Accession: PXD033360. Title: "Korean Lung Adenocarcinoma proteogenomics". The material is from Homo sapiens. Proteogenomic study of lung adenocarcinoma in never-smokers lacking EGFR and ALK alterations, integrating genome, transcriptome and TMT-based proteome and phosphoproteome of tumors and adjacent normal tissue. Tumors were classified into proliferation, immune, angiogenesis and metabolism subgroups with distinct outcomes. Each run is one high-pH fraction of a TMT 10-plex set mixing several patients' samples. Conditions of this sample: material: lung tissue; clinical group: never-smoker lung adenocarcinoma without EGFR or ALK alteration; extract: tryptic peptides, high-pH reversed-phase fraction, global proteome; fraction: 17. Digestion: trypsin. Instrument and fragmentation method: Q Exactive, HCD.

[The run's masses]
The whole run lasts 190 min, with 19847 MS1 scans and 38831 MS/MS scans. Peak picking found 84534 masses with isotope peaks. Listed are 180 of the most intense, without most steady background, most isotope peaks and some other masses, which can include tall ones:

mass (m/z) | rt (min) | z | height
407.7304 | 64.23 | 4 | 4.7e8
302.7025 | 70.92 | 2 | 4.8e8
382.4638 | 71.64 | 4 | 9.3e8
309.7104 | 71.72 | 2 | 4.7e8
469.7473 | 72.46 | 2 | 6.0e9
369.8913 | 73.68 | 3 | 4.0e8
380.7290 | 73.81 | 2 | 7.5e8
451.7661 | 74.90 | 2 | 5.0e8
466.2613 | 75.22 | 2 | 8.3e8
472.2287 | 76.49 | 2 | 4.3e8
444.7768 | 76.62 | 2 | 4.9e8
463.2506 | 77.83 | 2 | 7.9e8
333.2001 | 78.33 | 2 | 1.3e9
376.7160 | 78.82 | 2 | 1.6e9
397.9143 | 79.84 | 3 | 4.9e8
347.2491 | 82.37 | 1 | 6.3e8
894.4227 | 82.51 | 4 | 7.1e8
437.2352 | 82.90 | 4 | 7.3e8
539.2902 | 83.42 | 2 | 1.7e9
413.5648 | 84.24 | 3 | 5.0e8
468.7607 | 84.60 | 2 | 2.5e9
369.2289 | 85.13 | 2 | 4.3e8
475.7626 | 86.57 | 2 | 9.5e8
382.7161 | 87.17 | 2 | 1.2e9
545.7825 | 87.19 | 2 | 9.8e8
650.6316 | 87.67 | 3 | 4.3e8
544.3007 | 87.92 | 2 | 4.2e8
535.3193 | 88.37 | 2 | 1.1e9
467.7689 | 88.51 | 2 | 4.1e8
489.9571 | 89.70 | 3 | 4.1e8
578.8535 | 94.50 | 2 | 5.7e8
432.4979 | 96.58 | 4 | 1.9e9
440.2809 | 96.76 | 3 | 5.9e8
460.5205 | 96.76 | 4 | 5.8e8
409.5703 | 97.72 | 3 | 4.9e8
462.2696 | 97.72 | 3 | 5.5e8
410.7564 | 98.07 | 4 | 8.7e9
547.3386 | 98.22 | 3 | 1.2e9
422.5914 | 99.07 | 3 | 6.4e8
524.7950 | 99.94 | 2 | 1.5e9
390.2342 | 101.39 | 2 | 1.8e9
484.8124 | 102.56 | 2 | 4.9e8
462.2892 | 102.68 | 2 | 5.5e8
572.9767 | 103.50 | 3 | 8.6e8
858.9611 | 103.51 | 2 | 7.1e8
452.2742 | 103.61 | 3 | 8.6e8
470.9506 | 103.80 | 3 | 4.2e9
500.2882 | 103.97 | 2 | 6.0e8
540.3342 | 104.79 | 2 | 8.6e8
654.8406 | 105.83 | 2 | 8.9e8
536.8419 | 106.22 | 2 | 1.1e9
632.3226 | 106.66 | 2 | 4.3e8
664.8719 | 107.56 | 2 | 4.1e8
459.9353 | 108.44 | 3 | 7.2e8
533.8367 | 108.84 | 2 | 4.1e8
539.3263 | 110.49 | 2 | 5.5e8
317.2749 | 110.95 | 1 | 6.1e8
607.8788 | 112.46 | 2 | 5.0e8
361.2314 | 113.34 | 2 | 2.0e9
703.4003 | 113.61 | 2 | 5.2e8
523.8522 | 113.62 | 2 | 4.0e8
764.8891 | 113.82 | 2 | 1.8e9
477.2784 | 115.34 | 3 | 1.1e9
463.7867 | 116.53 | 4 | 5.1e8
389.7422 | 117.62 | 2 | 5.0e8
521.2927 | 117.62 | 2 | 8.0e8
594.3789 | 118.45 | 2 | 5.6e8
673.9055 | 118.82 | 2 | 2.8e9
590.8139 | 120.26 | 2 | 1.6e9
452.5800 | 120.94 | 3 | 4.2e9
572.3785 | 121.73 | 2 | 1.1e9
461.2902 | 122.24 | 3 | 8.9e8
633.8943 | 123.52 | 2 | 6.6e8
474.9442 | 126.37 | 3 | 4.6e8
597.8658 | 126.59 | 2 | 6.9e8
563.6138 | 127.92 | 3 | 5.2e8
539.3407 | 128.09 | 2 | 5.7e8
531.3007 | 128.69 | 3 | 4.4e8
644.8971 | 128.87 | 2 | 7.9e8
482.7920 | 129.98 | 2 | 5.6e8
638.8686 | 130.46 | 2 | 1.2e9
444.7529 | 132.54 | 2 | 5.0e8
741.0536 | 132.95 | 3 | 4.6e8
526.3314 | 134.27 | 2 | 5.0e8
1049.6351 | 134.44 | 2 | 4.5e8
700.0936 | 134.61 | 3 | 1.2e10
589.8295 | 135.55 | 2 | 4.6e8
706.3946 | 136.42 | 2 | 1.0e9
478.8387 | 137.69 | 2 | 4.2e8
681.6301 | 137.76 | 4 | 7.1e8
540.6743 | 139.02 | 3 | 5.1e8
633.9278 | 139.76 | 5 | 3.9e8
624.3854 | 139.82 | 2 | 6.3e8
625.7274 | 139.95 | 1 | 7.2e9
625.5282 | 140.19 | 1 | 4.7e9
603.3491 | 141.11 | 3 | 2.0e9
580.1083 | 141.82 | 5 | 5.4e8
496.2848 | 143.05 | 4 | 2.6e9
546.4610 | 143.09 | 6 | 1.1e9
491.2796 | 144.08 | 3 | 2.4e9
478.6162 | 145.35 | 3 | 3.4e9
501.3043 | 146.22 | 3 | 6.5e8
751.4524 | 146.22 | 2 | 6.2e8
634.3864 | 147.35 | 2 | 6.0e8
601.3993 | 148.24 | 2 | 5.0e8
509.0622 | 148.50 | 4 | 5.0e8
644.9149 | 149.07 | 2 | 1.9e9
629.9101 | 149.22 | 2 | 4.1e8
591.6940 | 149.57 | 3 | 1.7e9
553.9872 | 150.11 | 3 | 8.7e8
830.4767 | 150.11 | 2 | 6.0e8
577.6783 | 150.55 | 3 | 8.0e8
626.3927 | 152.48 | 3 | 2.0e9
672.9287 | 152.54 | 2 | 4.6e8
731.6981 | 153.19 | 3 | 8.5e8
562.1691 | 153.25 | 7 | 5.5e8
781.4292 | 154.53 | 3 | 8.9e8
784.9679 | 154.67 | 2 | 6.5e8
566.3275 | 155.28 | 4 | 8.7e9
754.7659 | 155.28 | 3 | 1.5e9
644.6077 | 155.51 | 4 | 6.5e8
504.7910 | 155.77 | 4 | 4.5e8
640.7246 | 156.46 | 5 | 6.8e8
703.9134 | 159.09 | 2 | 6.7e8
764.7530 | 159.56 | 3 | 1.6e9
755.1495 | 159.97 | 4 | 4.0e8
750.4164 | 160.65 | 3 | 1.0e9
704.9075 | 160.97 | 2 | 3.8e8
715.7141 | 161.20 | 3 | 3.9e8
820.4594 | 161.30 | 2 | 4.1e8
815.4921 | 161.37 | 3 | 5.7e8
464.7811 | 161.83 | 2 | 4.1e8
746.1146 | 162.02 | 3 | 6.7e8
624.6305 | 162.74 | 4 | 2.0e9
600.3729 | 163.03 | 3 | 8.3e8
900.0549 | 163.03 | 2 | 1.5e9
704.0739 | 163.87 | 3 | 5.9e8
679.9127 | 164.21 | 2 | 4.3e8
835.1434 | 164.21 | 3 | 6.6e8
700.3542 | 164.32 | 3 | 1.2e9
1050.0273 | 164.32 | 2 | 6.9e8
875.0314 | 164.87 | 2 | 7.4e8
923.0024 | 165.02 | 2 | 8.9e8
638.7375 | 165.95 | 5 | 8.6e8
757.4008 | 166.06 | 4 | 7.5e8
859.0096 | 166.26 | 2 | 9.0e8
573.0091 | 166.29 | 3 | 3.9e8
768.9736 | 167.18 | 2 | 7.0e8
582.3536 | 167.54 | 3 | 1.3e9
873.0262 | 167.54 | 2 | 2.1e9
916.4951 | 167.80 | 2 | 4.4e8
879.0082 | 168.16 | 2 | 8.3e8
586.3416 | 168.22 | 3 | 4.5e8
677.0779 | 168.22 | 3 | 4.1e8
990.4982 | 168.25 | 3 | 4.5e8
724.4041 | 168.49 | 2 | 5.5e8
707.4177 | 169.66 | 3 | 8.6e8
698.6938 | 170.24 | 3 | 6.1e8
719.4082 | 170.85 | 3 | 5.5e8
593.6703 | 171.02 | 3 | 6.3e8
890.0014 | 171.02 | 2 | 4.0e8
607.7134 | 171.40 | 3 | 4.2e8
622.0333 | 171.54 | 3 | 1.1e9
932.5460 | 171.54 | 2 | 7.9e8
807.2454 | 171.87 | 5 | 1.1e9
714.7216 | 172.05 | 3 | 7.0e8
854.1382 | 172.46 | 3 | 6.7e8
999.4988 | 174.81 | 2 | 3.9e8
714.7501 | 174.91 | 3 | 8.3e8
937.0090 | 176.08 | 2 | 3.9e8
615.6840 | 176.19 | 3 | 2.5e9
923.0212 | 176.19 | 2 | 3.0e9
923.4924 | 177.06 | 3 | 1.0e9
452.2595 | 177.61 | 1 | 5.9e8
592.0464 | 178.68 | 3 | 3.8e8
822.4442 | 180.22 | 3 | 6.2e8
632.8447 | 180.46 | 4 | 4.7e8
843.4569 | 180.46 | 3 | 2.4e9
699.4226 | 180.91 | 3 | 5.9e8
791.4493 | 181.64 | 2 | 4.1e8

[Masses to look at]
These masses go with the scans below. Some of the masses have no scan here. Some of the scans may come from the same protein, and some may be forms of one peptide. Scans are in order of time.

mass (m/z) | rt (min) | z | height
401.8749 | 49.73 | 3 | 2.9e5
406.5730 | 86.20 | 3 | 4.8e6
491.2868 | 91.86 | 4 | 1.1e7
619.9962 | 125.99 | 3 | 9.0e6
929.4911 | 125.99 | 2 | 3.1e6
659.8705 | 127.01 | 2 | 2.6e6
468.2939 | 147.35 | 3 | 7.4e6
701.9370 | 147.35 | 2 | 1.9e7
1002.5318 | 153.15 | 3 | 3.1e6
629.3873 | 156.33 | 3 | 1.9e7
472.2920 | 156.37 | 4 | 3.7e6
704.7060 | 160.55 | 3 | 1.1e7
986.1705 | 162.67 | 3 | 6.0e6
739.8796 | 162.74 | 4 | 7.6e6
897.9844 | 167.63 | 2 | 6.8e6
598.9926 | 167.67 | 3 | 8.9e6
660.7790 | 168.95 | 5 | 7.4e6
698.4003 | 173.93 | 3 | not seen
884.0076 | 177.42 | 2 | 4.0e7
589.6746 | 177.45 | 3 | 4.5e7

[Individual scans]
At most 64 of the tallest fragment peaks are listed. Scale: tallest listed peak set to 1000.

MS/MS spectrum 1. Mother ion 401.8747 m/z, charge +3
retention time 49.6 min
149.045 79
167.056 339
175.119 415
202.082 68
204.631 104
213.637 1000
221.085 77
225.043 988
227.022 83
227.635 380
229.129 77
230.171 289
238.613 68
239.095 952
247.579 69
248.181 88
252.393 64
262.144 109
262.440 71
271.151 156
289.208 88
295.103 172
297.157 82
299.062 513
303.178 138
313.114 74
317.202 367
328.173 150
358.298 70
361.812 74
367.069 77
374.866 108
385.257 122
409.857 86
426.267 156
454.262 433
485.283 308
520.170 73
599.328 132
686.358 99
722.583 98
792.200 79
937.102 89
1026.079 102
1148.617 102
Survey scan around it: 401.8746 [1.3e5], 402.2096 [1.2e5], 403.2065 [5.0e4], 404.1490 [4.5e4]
What each peak is:
175.119  y1 +R
303.178  y2 +Q
317.202  b1 +[TMT6plex]-S
454.262  b2 +H
227.635  b2²⁺
271.151  b3²⁺ +S
328.173  b4²⁺ +N
485.283  y4-CH4SO
599.328  y5-CH4SO
686.358  y6-CH4SO
262.144  b3-H2O²⁺
289.208  a1
426.267  a2
230.171  cleaved tag
Top hit: [TMT6plex]-SHSNM[Oxidation]VQR
Conf.: 99%

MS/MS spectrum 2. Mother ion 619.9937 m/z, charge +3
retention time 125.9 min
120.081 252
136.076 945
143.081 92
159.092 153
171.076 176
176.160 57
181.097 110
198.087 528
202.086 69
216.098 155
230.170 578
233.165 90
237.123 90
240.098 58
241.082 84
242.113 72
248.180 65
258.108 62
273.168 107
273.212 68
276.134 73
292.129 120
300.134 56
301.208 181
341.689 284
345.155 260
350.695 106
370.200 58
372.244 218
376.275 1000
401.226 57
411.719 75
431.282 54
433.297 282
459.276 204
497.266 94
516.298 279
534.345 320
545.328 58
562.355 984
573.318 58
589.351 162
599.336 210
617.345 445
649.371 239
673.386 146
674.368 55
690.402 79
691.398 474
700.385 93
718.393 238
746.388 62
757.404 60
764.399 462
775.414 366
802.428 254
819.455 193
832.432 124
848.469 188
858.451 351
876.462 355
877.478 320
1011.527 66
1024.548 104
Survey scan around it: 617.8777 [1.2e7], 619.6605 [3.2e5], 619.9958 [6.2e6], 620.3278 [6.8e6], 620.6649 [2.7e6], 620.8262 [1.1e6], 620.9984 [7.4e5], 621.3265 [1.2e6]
What each peak is:
376.275  y1 +K[TMT6plex]
562.355  y2 +W
691.398  y3 +E
819.455  y4 +Q
301.208  b1 +[TMT6plex]-A
372.244  b2 +A
459.276  b3 +S
516.298  b4 +G
617.345  b5 +T
718.393  b6 +T
775.414  b7 +G
876.462  b8 +T
545.328  y2-NH3
273.168  y2-NH3²⁺
673.386  y3-H2O
674.368  y3-NH3
802.428  y4-NH3
401.226  y4-H2O²⁺
599.336  b5-H2O
700.385  b6-H2O
757.404  b7-H2O
858.451  b8-H2O
273.212  a1
431.282  a3
589.351  a5
690.402  a6
848.469  a8
198.087  int ASG-H2O
216.098  int ASG
240.098  int QE-H2O
258.108  int QE
292.129  int YQ
136.076  imm Y
159.092  imm W
230.170  cleaved tag
Top hit: [TMT6plex]-AASGTTGTYQEWK[TMT6plex]
Conf.: 99%

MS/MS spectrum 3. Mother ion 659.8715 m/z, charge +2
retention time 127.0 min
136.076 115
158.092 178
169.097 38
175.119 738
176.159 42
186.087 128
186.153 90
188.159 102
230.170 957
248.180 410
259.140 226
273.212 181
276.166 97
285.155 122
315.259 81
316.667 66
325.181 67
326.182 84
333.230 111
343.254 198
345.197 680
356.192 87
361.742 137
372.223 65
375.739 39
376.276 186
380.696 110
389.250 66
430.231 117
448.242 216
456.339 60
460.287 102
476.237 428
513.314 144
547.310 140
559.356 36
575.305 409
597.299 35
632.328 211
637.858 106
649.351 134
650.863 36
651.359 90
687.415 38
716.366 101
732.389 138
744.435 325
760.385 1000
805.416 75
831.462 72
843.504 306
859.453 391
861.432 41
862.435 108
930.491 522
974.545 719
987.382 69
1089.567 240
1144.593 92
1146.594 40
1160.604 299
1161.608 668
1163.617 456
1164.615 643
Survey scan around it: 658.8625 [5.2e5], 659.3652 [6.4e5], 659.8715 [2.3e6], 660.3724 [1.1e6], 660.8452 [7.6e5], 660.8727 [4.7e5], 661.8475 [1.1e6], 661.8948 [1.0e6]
What each peak is:
175.119  y1 +R
276.166  y2 +T
389.250  y3 +I
460.287  y4 +A
559.356  y5 +V
687.415  y6 +Q
744.435  y7 +G
843.504  y8 +V
974.545  y9 +M
345.197  b1 +[TMT6plex]-D
476.237  b2 +M
575.305  b3 +V
632.328  b4 +G
760.385  b5 +Q
859.453  b6 +V
930.491  b7 +A
158.092  y1-NH3
259.140  y2-NH3
372.223  y3-NH3
448.242  a2
547.310  a3
732.389  a5
831.462  a6
650.863  p-H2O²⁺
651.359  p-NH3²⁺
186.087  int GQ
285.155  int VGQ
356.192  int GQVA
230.170  cleaved tag
Top hit: [TMT6plex]-DMVGQVAITR
Conf.: 99%

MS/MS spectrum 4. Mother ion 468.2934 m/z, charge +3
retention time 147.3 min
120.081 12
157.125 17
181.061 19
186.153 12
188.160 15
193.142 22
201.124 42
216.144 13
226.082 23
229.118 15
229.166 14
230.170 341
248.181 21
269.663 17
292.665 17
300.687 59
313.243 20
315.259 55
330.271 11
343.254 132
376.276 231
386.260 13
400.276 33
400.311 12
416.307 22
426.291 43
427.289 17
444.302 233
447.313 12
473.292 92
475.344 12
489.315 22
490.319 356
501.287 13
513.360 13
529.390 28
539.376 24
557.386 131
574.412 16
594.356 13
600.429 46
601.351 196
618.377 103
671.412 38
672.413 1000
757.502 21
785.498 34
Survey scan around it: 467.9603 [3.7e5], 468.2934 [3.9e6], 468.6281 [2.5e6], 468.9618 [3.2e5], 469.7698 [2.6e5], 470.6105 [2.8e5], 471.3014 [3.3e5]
What each peak is:
376.276  y1 +K[TMT6plex]
490.319  y2 +N
618.377  y3 +Q
343.254  b1 +[TMT6plex]-L
444.302  b2 +T
557.386  b3 +L
672.413  b4 +D
785.498  b5 +I
473.292  y2-NH3
601.351  y3-NH3
426.291  b2-H2O
539.376  b3-H2O
315.259  a1
416.307  a2
529.390  a3
757.502  a5
201.124  int LD-CO
229.118  int LD
230.170  cleaved tag
Top hit: [TMT6plex]-LTLDIQNK[TMT6plex]
Conf.: 99%

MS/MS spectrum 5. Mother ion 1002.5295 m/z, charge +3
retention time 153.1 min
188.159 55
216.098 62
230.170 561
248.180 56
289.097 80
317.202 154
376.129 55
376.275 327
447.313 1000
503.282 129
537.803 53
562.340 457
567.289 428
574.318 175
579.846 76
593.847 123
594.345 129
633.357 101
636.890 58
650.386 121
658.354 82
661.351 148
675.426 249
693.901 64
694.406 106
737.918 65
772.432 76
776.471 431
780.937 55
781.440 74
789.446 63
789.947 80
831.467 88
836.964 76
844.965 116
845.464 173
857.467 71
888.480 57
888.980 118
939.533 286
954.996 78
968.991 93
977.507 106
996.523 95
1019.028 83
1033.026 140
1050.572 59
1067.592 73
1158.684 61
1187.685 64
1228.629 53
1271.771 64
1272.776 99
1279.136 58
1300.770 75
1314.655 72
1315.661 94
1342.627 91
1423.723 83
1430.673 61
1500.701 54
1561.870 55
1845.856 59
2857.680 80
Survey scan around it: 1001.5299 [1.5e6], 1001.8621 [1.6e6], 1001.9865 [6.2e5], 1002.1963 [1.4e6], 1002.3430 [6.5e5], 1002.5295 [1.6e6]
What each peak is:
376.275  y1 +K[TMT6plex]
447.313  y2 +A
562.340  y3 +D
675.426  y4 +L
776.471  y5 +T
939.533  y6 +Y
1067.592  y7 +Q
1314.655  y9 +SC[Carbamidomethyl]
772.432  b5
593.847  b9²⁺
650.386  b10²⁺ +I
693.901  b11²⁺ +S
780.937  b13²⁺ +SS
844.965  b14²⁺ +Q
888.480  b15²⁺ +S
1050.572  y7-NH3
658.354  b4-NH3
216.098  int SQ
289.097  int C[Carbamidomethyl]Q
376.129  int QSC[Carbamidomethyl]
230.170  cleaved tag
594.345  b9²⁺+i
694.406  b11²⁺+i
781.440  b13²⁺+i
845.464  b14²⁺+i
888.980  b15²⁺+i
1315.661  y9+i
Top hit: [TMT6plex]-GMTRPLSTLISSSQSC[Carbamidomethyl]QYTLDAK[TMT6plex] picked at isotope +3
Conf.: 70%
Close rivals: [TMT6plex]-GMTRPLSTLISSSQ[Deamidated]SC[Carbamidomethyl]QYTLDAK[TMT6plex] picked at isotope +2 (prob. 30%)

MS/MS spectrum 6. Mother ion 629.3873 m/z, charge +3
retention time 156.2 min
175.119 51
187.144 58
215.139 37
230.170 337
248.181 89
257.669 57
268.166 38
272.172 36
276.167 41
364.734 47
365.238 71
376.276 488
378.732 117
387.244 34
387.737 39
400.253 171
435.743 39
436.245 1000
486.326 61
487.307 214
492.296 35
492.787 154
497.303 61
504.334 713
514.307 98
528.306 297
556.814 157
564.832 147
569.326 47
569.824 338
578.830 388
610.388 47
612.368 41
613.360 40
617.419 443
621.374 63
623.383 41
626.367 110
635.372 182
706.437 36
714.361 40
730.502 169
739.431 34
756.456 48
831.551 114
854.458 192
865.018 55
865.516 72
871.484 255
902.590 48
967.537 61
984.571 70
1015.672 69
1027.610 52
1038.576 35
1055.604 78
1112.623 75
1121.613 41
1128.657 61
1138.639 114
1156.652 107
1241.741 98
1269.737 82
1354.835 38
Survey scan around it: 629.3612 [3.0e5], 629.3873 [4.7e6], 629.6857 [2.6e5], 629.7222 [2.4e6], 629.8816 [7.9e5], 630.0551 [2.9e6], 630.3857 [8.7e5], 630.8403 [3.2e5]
What each peak is:
376.276  y1 +K[TMT6plex]
504.334  y2 +Q
617.419  y3 +I
730.502  y4 +L
831.551  y5 +T
902.590  y6 +A
1015.672  y7 +L
257.669  b2²⁺ +[TMT6plex]-QR
756.456  b4 +LE
378.732  b4²⁺
871.484  b5 +D
436.245  b5²⁺
984.571  b6 +L
492.787  b6²⁺
1055.604  b7 +A
528.306  b7²⁺
1156.652  b8 +T
578.830  b8²⁺
1269.737  b9 +L
635.372  b9²⁺
486.326  y2-H2O
487.307  y2-NH3
1241.741  y9-H2O
621.374  y9-H2O²⁺
497.303  b2-NH3
610.388  b3-NH3
739.431  b4-NH3
854.458  b5-NH3
967.537  b6-NH3
1038.576  b7-NH3
1138.639  b8-H2O
569.824  b8-H2O²⁺
626.367  b9-H2O²⁺
1027.610  a7
1128.657  a8
623.383  p-H2O³⁺
187.144  int TL-CO
215.139  int TL
230.170  cleaved tag
Top hit: [TMT6plex]-QRLEDLATLIQK[TMT6plex]
Conf.: 99%

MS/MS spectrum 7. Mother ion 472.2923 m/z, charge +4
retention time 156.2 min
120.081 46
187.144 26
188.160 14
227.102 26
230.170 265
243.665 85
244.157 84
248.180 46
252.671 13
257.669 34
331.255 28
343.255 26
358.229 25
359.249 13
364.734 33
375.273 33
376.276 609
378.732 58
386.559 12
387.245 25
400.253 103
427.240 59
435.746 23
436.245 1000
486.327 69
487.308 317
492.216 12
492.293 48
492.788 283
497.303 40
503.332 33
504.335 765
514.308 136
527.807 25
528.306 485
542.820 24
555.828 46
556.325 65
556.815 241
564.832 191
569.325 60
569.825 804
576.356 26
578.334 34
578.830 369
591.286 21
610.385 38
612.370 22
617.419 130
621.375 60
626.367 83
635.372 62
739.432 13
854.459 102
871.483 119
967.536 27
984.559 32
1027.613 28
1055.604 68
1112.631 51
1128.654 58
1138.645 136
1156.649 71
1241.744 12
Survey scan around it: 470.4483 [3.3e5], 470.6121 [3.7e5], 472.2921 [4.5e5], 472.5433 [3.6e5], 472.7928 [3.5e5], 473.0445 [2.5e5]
Same neutral mass as scan 6, at another charge and at about the same time. The peaks in common include that scan's b7, b7²⁺, b8, b8²⁺, b9²⁺, y1, y2 and y3.
What each peak is:
376.276  y1 +K[TMT6plex]
504.335  y2 +Q
252.671  y2²⁺
617.419  y3 +I
358.229  b1 +[TMT6plex]-Q
257.669  b2²⁺ +R
378.732  b4²⁺ +LE
871.483  b5 +D
436.245  b5²⁺
984.559  b6 +L
492.788  b6²⁺
1055.604  b7 +A
528.306  b7²⁺
1156.649  b8 +T
578.830  b8²⁺
635.372  b9²⁺ +L
359.249  y1-NH3
486.327  y2-H2O
487.308  y2-NH3
244.157  y2-NH3²⁺
621.375  y9-H2O²⁺
497.303  b2-NH3
610.385  b3-NH3
739.432  b4-NH3
854.459  b5-NH3
427.240  b5-H2O²⁺
967.536  b6-NH3
1138.645  b8-H2O
569.825  b8-H2O²⁺
626.367  b9-H2O²⁺
1027.613  a7
1128.654  a8
230.170  cleaved tag
Top hit: [TMT6plex]-QRLEDLATLIQK[TMT6plex]
Conf.: 99%

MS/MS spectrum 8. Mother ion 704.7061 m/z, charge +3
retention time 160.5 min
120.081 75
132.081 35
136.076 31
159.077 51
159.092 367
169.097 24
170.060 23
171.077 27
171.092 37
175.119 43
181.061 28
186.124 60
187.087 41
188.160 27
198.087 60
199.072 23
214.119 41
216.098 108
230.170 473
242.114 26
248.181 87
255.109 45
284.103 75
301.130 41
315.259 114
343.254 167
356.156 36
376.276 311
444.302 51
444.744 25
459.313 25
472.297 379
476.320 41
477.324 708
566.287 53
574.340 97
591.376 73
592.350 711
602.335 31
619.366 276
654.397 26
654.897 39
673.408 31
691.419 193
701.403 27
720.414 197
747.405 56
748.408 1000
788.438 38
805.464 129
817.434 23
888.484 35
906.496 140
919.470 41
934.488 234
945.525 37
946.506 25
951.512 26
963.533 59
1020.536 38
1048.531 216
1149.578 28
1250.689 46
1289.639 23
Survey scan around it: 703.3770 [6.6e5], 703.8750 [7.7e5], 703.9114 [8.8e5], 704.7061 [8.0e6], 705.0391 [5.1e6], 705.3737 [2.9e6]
What each peak is:
376.276  y1 +K[TMT6plex]
477.324  y2 +T
592.350  y3 +D
691.419  y4 +V
805.464  y5 +N
963.533  y7 +GT
343.254  b1 +[TMT6plex]-I
472.297  b2 +E
619.366  b3 +F
748.408  b4 +E
934.488  b5 +W
1048.531  b6 +N
1149.578  b7 +T
459.313  y2-H2O
574.340  y3-H2O
673.408  y4-H2O
788.438  y5-NH3
945.525  y7-H2O
946.506  y7-NH3
1289.639  b9-H2O
315.259  a1
444.302  a2
591.376  a3
720.414  a4
906.496  a5
1020.536  a6
159.077  int TG
186.124  int NV-CO
198.087  int NT-H2O
214.119  int NV
216.098  int NT
301.130  int WN
120.081  imm F
159.092  imm W
230.170  cleaved tag
Top hit: [TMT6plex]-IEFEWNTGTNVDTK[TMT6plex]
Conf.: 99%

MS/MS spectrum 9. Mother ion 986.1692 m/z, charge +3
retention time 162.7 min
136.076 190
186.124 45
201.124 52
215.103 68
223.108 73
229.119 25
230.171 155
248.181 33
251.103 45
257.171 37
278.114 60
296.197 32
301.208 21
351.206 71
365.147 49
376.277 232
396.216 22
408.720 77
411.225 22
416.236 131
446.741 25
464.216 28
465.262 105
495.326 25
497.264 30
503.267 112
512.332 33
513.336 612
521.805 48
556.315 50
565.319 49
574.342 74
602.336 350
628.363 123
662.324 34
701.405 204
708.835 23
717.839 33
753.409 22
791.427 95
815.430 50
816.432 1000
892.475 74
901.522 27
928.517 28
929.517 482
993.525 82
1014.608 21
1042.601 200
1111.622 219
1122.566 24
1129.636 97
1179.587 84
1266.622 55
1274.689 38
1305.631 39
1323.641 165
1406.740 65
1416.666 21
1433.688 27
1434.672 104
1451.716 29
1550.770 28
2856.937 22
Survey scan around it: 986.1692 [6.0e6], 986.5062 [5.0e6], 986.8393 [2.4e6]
What each peak is:
376.277  y1 +K[TMT6plex]
513.336  y2 +H
257.171  y2²⁺
628.363  y3 +D
791.427  y4 +Y
396.216  y4²⁺
892.475  y5 +T
446.741  y5²⁺
993.525  y6 +T
497.264  y6²⁺
1122.566  y7 +E
1179.587  y8 +G
1266.622  y9 +S
1323.641  y10 +G
662.324  y10²⁺
1550.770  y12 +VQ
301.208  b1 +[TMT6plex]-A
416.236  b2 +D
503.267  b3 +S
602.336  b4 +V
701.405  b5 +V
816.432  b6 +D
929.517  b7 +L
1042.601  b8 +L
1129.636  b9 +S
1406.740  b11 +YN
495.326  y2-H2O
1305.631  y10-H2O
1433.688  y11-H2O
1434.672  y11-NH3
717.839  y11-NH3²⁺
1111.622  b9-H2O
1274.689  b10-H2O
574.342  a4
901.522  a7
1014.608  a8
201.124  int LS
215.103  int VD
223.108  int SY-CO
229.119  int DL
251.103  int SY
278.114  int YN
365.147  int SYN
464.216  int SYNV
136.076  imm Y
230.171  cleaved tag
Top hit: [TMT6plex]-ADSVVDLLSYNVQGSGETTYDHK[TMT6plex]
Conf.: 99%

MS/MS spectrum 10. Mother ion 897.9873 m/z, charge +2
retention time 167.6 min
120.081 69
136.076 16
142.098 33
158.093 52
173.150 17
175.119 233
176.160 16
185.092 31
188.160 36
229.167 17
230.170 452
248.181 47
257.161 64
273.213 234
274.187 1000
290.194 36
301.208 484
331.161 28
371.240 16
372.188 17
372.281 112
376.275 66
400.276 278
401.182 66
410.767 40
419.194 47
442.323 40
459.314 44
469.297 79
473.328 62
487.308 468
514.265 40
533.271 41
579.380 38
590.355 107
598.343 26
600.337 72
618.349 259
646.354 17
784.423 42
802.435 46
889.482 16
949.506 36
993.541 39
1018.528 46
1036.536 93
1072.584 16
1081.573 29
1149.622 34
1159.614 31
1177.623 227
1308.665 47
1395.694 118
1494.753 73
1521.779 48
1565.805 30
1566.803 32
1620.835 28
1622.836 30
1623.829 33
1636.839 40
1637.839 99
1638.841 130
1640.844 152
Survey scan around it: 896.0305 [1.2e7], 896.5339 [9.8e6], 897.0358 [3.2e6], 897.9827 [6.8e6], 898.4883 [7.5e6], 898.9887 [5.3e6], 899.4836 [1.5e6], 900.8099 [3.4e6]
What each peak is:
175.119  y1 +R
274.187  y2 +V
533.271  y5 +GSD
646.354  y6 +L
993.541  y9 +FSI
1177.623  y11 +PS
1308.665  y12 +M
1395.694  y13 +S
1494.753  y14 +V
301.208  b1 +[TMT6plex]-A
400.276  b2 +V
487.308  b3 +S
618.349  b4 +M
802.435  b6 +PS
949.506  b7 +F
1036.536  b8 +S
1149.622  b9 +I
1521.779  b13
158.093  y1-NH3
257.161  y2-NH3
372.188  y3-NH3
1159.614  y11-H2O
469.297  b3-H2O
600.337  b4-H2O
784.423  b6-H2O
1018.528  b8-H2O
273.213  a1
372.281  a2
459.314  a3
590.355  a4
185.092  int PS
419.194  int PSFS
120.081  imm F
230.170  cleaved tag
Top hit: [TMT6plex]-AVSMPSFSILGSDVR
Conf.: 99%

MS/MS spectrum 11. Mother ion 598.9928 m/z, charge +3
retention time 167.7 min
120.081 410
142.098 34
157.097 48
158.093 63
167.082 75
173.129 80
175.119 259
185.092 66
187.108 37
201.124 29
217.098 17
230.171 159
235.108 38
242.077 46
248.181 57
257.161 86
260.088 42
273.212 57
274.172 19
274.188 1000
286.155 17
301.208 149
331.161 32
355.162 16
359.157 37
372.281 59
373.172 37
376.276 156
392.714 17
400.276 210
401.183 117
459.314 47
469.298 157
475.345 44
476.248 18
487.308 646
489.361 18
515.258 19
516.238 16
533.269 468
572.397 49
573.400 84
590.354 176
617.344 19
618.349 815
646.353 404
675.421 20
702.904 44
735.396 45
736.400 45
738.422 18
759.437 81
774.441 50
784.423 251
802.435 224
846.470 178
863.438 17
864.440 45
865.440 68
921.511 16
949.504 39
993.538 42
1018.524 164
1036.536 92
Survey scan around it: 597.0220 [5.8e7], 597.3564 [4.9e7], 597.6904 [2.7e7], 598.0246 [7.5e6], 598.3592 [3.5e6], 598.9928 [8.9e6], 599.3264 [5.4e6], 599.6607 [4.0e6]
The same neutral mass as scan 10, at another charge and at about the same time. The peaks in common include that scan's b6, b7, b8, y1, y2, y5, y6 and y9.
What each peak is:
175.119  y1 +R
274.188  y2 +V
476.248  y4 +SD
533.269  y5 +G
646.353  y6 +L
759.437  y7 +I
846.470  y8 +S
993.538  y9 +F
301.208  b1 +[TMT6plex]-A
400.276  b2 +V
487.308  b3 +S
618.349  b4 +M
802.435  b6 +PS
949.504  b7 +F
1036.536  b8 +S
158.093  y1-NH3
257.161  y2-NH3
515.258  y5-H2O
516.238  y5-NH3
469.298  b3-H2O
784.423  b6-H2O
1018.524  b8-H2O
273.212  a1
372.281  a2
459.314  a3
590.354  a4
774.441  a6
921.511  a7
157.097  int PS-CO
167.082  int PS-H2O
173.129  int SI-CO
185.092  int PS
187.108  int VS
201.124  int SI
217.098  int SF-H2O
235.108  int SF
242.077  int GSD-H2O
260.088  int GSD
359.157  int GSDV
373.172  int LGSD
120.081  imm F
230.171  cleaved tag
Top hit: [TMT6plex]-AVSMPSFSILGSDVR
Conf.: 99%

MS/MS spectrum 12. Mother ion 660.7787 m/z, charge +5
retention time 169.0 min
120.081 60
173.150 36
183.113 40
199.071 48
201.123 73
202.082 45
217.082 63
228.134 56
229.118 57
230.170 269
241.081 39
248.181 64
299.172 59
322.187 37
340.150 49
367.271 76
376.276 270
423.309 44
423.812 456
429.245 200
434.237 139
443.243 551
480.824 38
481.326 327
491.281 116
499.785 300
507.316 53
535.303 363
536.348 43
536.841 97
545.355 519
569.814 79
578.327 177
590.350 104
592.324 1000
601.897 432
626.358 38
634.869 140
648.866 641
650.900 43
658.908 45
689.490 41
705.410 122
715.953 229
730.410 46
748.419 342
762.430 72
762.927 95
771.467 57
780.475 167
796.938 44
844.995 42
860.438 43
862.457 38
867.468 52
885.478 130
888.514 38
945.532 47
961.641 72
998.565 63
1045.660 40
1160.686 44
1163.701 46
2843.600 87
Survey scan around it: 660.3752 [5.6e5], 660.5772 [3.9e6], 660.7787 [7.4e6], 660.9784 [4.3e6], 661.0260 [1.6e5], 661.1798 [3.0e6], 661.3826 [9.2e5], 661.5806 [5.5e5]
What each peak is:
376.276  y1 +K[TMT6plex]
367.271  y2²⁺ +K[TMT6plex]
423.812  y3²⁺ +L
961.641  y4 +D
481.326  y4²⁺
545.355  y5²⁺ +Q
601.897  y6²⁺ +I
715.953  y8²⁺ +LD
780.475  y9²⁺ +E
844.995  y10²⁺ +E
888.514  y11²⁺ +S
945.532  y12²⁺ +N
491.281  b2 +[TMT6plex]-NF
590.350  b3 +V
748.419  b5 +AS
885.478  b6 +H
443.243  b6²⁺
998.565  b7 +I
499.785  b7²⁺
535.303  b8²⁺ +A
592.324  b9²⁺ +N
648.866  b10²⁺ +I
705.410  b11²⁺ +L
762.430  b12²⁺ +N
536.348  y5-H2O²⁺
536.841  y5-NH3²⁺
650.900  y7-NH3²⁺
771.467  y9-H2O²⁺
730.410  b5-H2O
867.468  b6-H2O
434.237  b6-H2O²⁺
796.938  b13-H2O²⁺
199.071  int SE-H2O
201.123  int LD-CO
202.082  int NS
217.082  int SE
228.134  int NI
229.118  int LD
299.172  int IAN
322.187  int HIA
120.081  imm F
230.170  cleaved tag
762.927  b12²⁺+i
Top hit: [TMT6plex]-NFVASHIANILNSEELDIQDLK[TMT6plex]K[TMT6plex] picked at isotope +1
Conf.: 99%

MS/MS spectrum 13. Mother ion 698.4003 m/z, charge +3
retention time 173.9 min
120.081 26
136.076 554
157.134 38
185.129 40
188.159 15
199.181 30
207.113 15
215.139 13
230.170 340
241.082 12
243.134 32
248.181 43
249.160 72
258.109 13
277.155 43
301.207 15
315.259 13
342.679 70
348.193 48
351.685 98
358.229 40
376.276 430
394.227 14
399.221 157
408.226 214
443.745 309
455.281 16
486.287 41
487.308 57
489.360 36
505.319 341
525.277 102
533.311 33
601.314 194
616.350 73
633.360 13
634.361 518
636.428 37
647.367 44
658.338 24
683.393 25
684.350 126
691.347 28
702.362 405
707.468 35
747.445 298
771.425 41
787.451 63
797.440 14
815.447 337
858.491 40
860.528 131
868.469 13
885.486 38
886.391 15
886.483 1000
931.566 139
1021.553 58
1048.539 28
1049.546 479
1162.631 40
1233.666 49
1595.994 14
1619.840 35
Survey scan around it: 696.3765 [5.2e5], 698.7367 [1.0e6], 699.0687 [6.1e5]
What each peak is:
376.276  y1 +K[TMT6plex]
505.319  y2 +E
634.361  y3 +E
747.445  y4 +L
860.528  y5 +L
931.566  y6 +A
358.229  b1 +[TMT6plex]-Q
486.287  b3 +GA
601.314  b4 +D
702.362  b5 +T
815.447  b6 +L
886.483  b7 +A
1049.546  b8 +Y
1162.631  b9 +I
1233.666  b10 +A
487.308  y2-H2O
616.350  y3-H2O
684.350  b5-H2O
797.440  b6-H2O
868.469  b7-H2O
787.451  a6
858.491  a7
1021.553  a8
157.134  int LA-CO
185.129  int LA
215.139  int TL
243.134  int LE
249.160  int YI-CO
277.155  int YI
348.193  int LAY
136.076  imm Y
230.170  cleaved tag
Top hit: [TMT6plex]-QGADTLAYIALLEEK[TMT6plex]
Conf.: 99%

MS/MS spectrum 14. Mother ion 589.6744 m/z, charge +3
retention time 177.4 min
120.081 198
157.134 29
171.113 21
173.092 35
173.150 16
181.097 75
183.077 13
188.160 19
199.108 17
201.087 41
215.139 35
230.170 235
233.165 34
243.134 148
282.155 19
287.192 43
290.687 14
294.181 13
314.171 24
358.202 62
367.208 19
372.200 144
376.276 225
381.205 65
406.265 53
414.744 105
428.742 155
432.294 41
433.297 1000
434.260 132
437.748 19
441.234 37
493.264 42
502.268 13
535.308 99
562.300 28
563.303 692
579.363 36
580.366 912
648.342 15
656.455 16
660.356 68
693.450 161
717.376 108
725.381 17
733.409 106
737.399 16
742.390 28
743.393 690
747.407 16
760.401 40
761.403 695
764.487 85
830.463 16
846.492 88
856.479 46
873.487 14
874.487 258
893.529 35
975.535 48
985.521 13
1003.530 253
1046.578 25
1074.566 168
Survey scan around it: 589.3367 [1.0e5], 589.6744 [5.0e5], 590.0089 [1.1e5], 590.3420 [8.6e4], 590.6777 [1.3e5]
What each peak is:
376.276  y1 +K[TMT6plex]
433.297  y2 +G
580.366  y3 +F
290.687  y3²⁺
693.450  y4 +L
764.487  y5 +A
893.529  y6 +E
287.192  b1 +[TMT6plex]-G
434.260  b2 +F
563.303  b3 +E
660.356  b4 +P
761.403  b5 +T
874.487  b6 +L
1003.530  b7 +E
1074.566  b8 +A
743.393  b5-H2O
856.479  b6-H2O
985.521  b7-H2O
406.265  a2
535.308  a3
733.409  a5
846.492  a6
975.535  a7
1046.578  a8
171.113  int PT-CO
173.092  int EA-CO
181.097  int PT-H2O
183.077  int EA-H2O
199.108  int PT
201.087  int EA
215.139  int TL
243.134  int LE
314.171  int LEA
441.234  int EPTL
120.081  imm F
230.170  cleaved tag
Top hit: [TMT6plex]-GFEPTLEALFGK[TMT6plex]
Conf.: 99%

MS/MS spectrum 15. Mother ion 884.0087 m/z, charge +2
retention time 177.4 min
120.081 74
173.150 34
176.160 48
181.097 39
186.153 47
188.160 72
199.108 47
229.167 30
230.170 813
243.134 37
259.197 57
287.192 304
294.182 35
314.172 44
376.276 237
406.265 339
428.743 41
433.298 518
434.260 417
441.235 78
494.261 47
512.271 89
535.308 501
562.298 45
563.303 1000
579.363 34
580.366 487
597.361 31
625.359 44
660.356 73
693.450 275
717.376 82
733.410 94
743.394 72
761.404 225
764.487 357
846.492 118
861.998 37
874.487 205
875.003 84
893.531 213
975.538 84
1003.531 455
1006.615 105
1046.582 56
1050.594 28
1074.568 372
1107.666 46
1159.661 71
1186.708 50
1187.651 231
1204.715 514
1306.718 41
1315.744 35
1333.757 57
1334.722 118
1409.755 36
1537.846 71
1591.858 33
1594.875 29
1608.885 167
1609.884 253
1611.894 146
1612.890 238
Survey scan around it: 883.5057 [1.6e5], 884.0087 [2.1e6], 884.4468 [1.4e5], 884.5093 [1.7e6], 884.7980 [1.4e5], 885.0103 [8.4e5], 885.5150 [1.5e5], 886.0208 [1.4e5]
The same neutral mass as scan 14, in a different charge state and at about the same time. Shared peaks include scan 14's b7, b8, y1, y2, y3, y4, y5 and y6.
What each peak is:
376.276  y1 +K[TMT6plex]
433.298  y2 +G
580.366  y3 +F
693.450  y4 +L
764.487  y5 +A
893.531  y6 +E
1006.615  y7 +L
1107.666  y8 +T
1204.715  y9 +P
1333.757  y10 +E
287.192  b1 +[TMT6plex]-G
434.260  b2 +F
563.303  b3 +E
660.356  b4 +P
761.404  b5 +T
874.487  b6 +L
1003.531  b7 +E
1074.568  b8 +A
1187.651  b9 +L
1334.722  b10 +F
1186.708  y9-H2O
1315.744  y10-H2O
743.394  b5-H2O
259.197  a1
406.265  a2
535.308  a3
733.410  a5
846.492  a6
975.538  a7
1159.661  a9
1306.718  a10
875.003  p-H2O²⁺
181.097  int PT-H2O
199.108  int PT
243.134  int LE
314.172  int LEA
441.235  int EPTL
512.271  int PTLEA
625.359  int PTLEAL
120.081  imm F
230.170  cleaved tag
Top hit: [TMT6plex]-GFEPTLEALFGK[TMT6plex]
Conf.: 99%

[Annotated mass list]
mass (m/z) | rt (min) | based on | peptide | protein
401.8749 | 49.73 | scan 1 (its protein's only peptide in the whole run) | [TMT6plex]-SHSNM[Oxidation]VQR | ITPR2 (rests on one peptide)
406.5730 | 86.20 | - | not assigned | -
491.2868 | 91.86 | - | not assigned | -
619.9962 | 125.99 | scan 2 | [TMT6plex]-AASGTTGTYQEWK[TMT6plex] | APOB
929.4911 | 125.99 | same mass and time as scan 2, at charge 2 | [TMT6plex]-AASGTTGTYQEWK[TMT6plex] | APOB
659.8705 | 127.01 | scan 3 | [TMT6plex]-DMVGQVAITR | OGDH
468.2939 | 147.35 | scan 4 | [TMT6plex]-LTLDIQNK[TMT6plex] | APOB
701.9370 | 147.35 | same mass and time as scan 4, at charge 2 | [TMT6plex]-LTLDIQNK[TMT6plex] | APOB
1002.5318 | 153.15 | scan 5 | [TMT6plex]-GMTRPLSTLISSSQSC[Carbamidomethyl]QYTLDAK[TMT6plex] picked at isotope +3 (uncertain) | APOB
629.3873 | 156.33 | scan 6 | [TMT6plex]-QRLEDLATLIQK[TMT6plex] | MYO1B
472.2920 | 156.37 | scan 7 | [TMT6plex]-QRLEDLATLIQK[TMT6plex] | MYO1B
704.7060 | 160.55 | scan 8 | [TMT6plex]-IEFEWNTGTNVDTK[TMT6plex] | APOB
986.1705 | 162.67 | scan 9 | [TMT6plex]-ADSVVDLLSYNVQGSGETTYDHK[TMT6plex] | APOB
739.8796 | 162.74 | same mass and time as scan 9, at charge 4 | [TMT6plex]-ADSVVDLLSYNVQGSGETTYDHK[TMT6plex] | APOB
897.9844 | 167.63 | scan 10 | [TMT6plex]-AVSMPSFSILGSDVR | APOB
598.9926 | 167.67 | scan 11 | [TMT6plex]-AVSMPSFSILGSDVR | APOB
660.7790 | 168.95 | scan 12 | [TMT6plex]-NFVASHIANILNSEELDIQDLK[TMT6plex]K[TMT6plex] picked at isotope +1 | APOB
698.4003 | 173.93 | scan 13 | [TMT6plex]-QGADTLAYIALLEEK[TMT6plex] | MTX3
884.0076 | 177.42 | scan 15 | [TMT6plex]-GFEPTLEALFGK[TMT6plex] | APOB
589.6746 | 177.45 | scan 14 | [TMT6plex]-GFEPTLEALFGK[TMT6plex] | APOB

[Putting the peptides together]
- Scans 2, 4, 5, 8, 9, 10, 11, 12, 14 and 15: 8 peptides of Apolipoprotein B-100 (APOB, P04114). These scans cover residues 230-252, 591-613, 696-707, 1092-1099, 1174-1187, 1393-1415, 3277-3291 and 4133-4145 of its 4563 residues.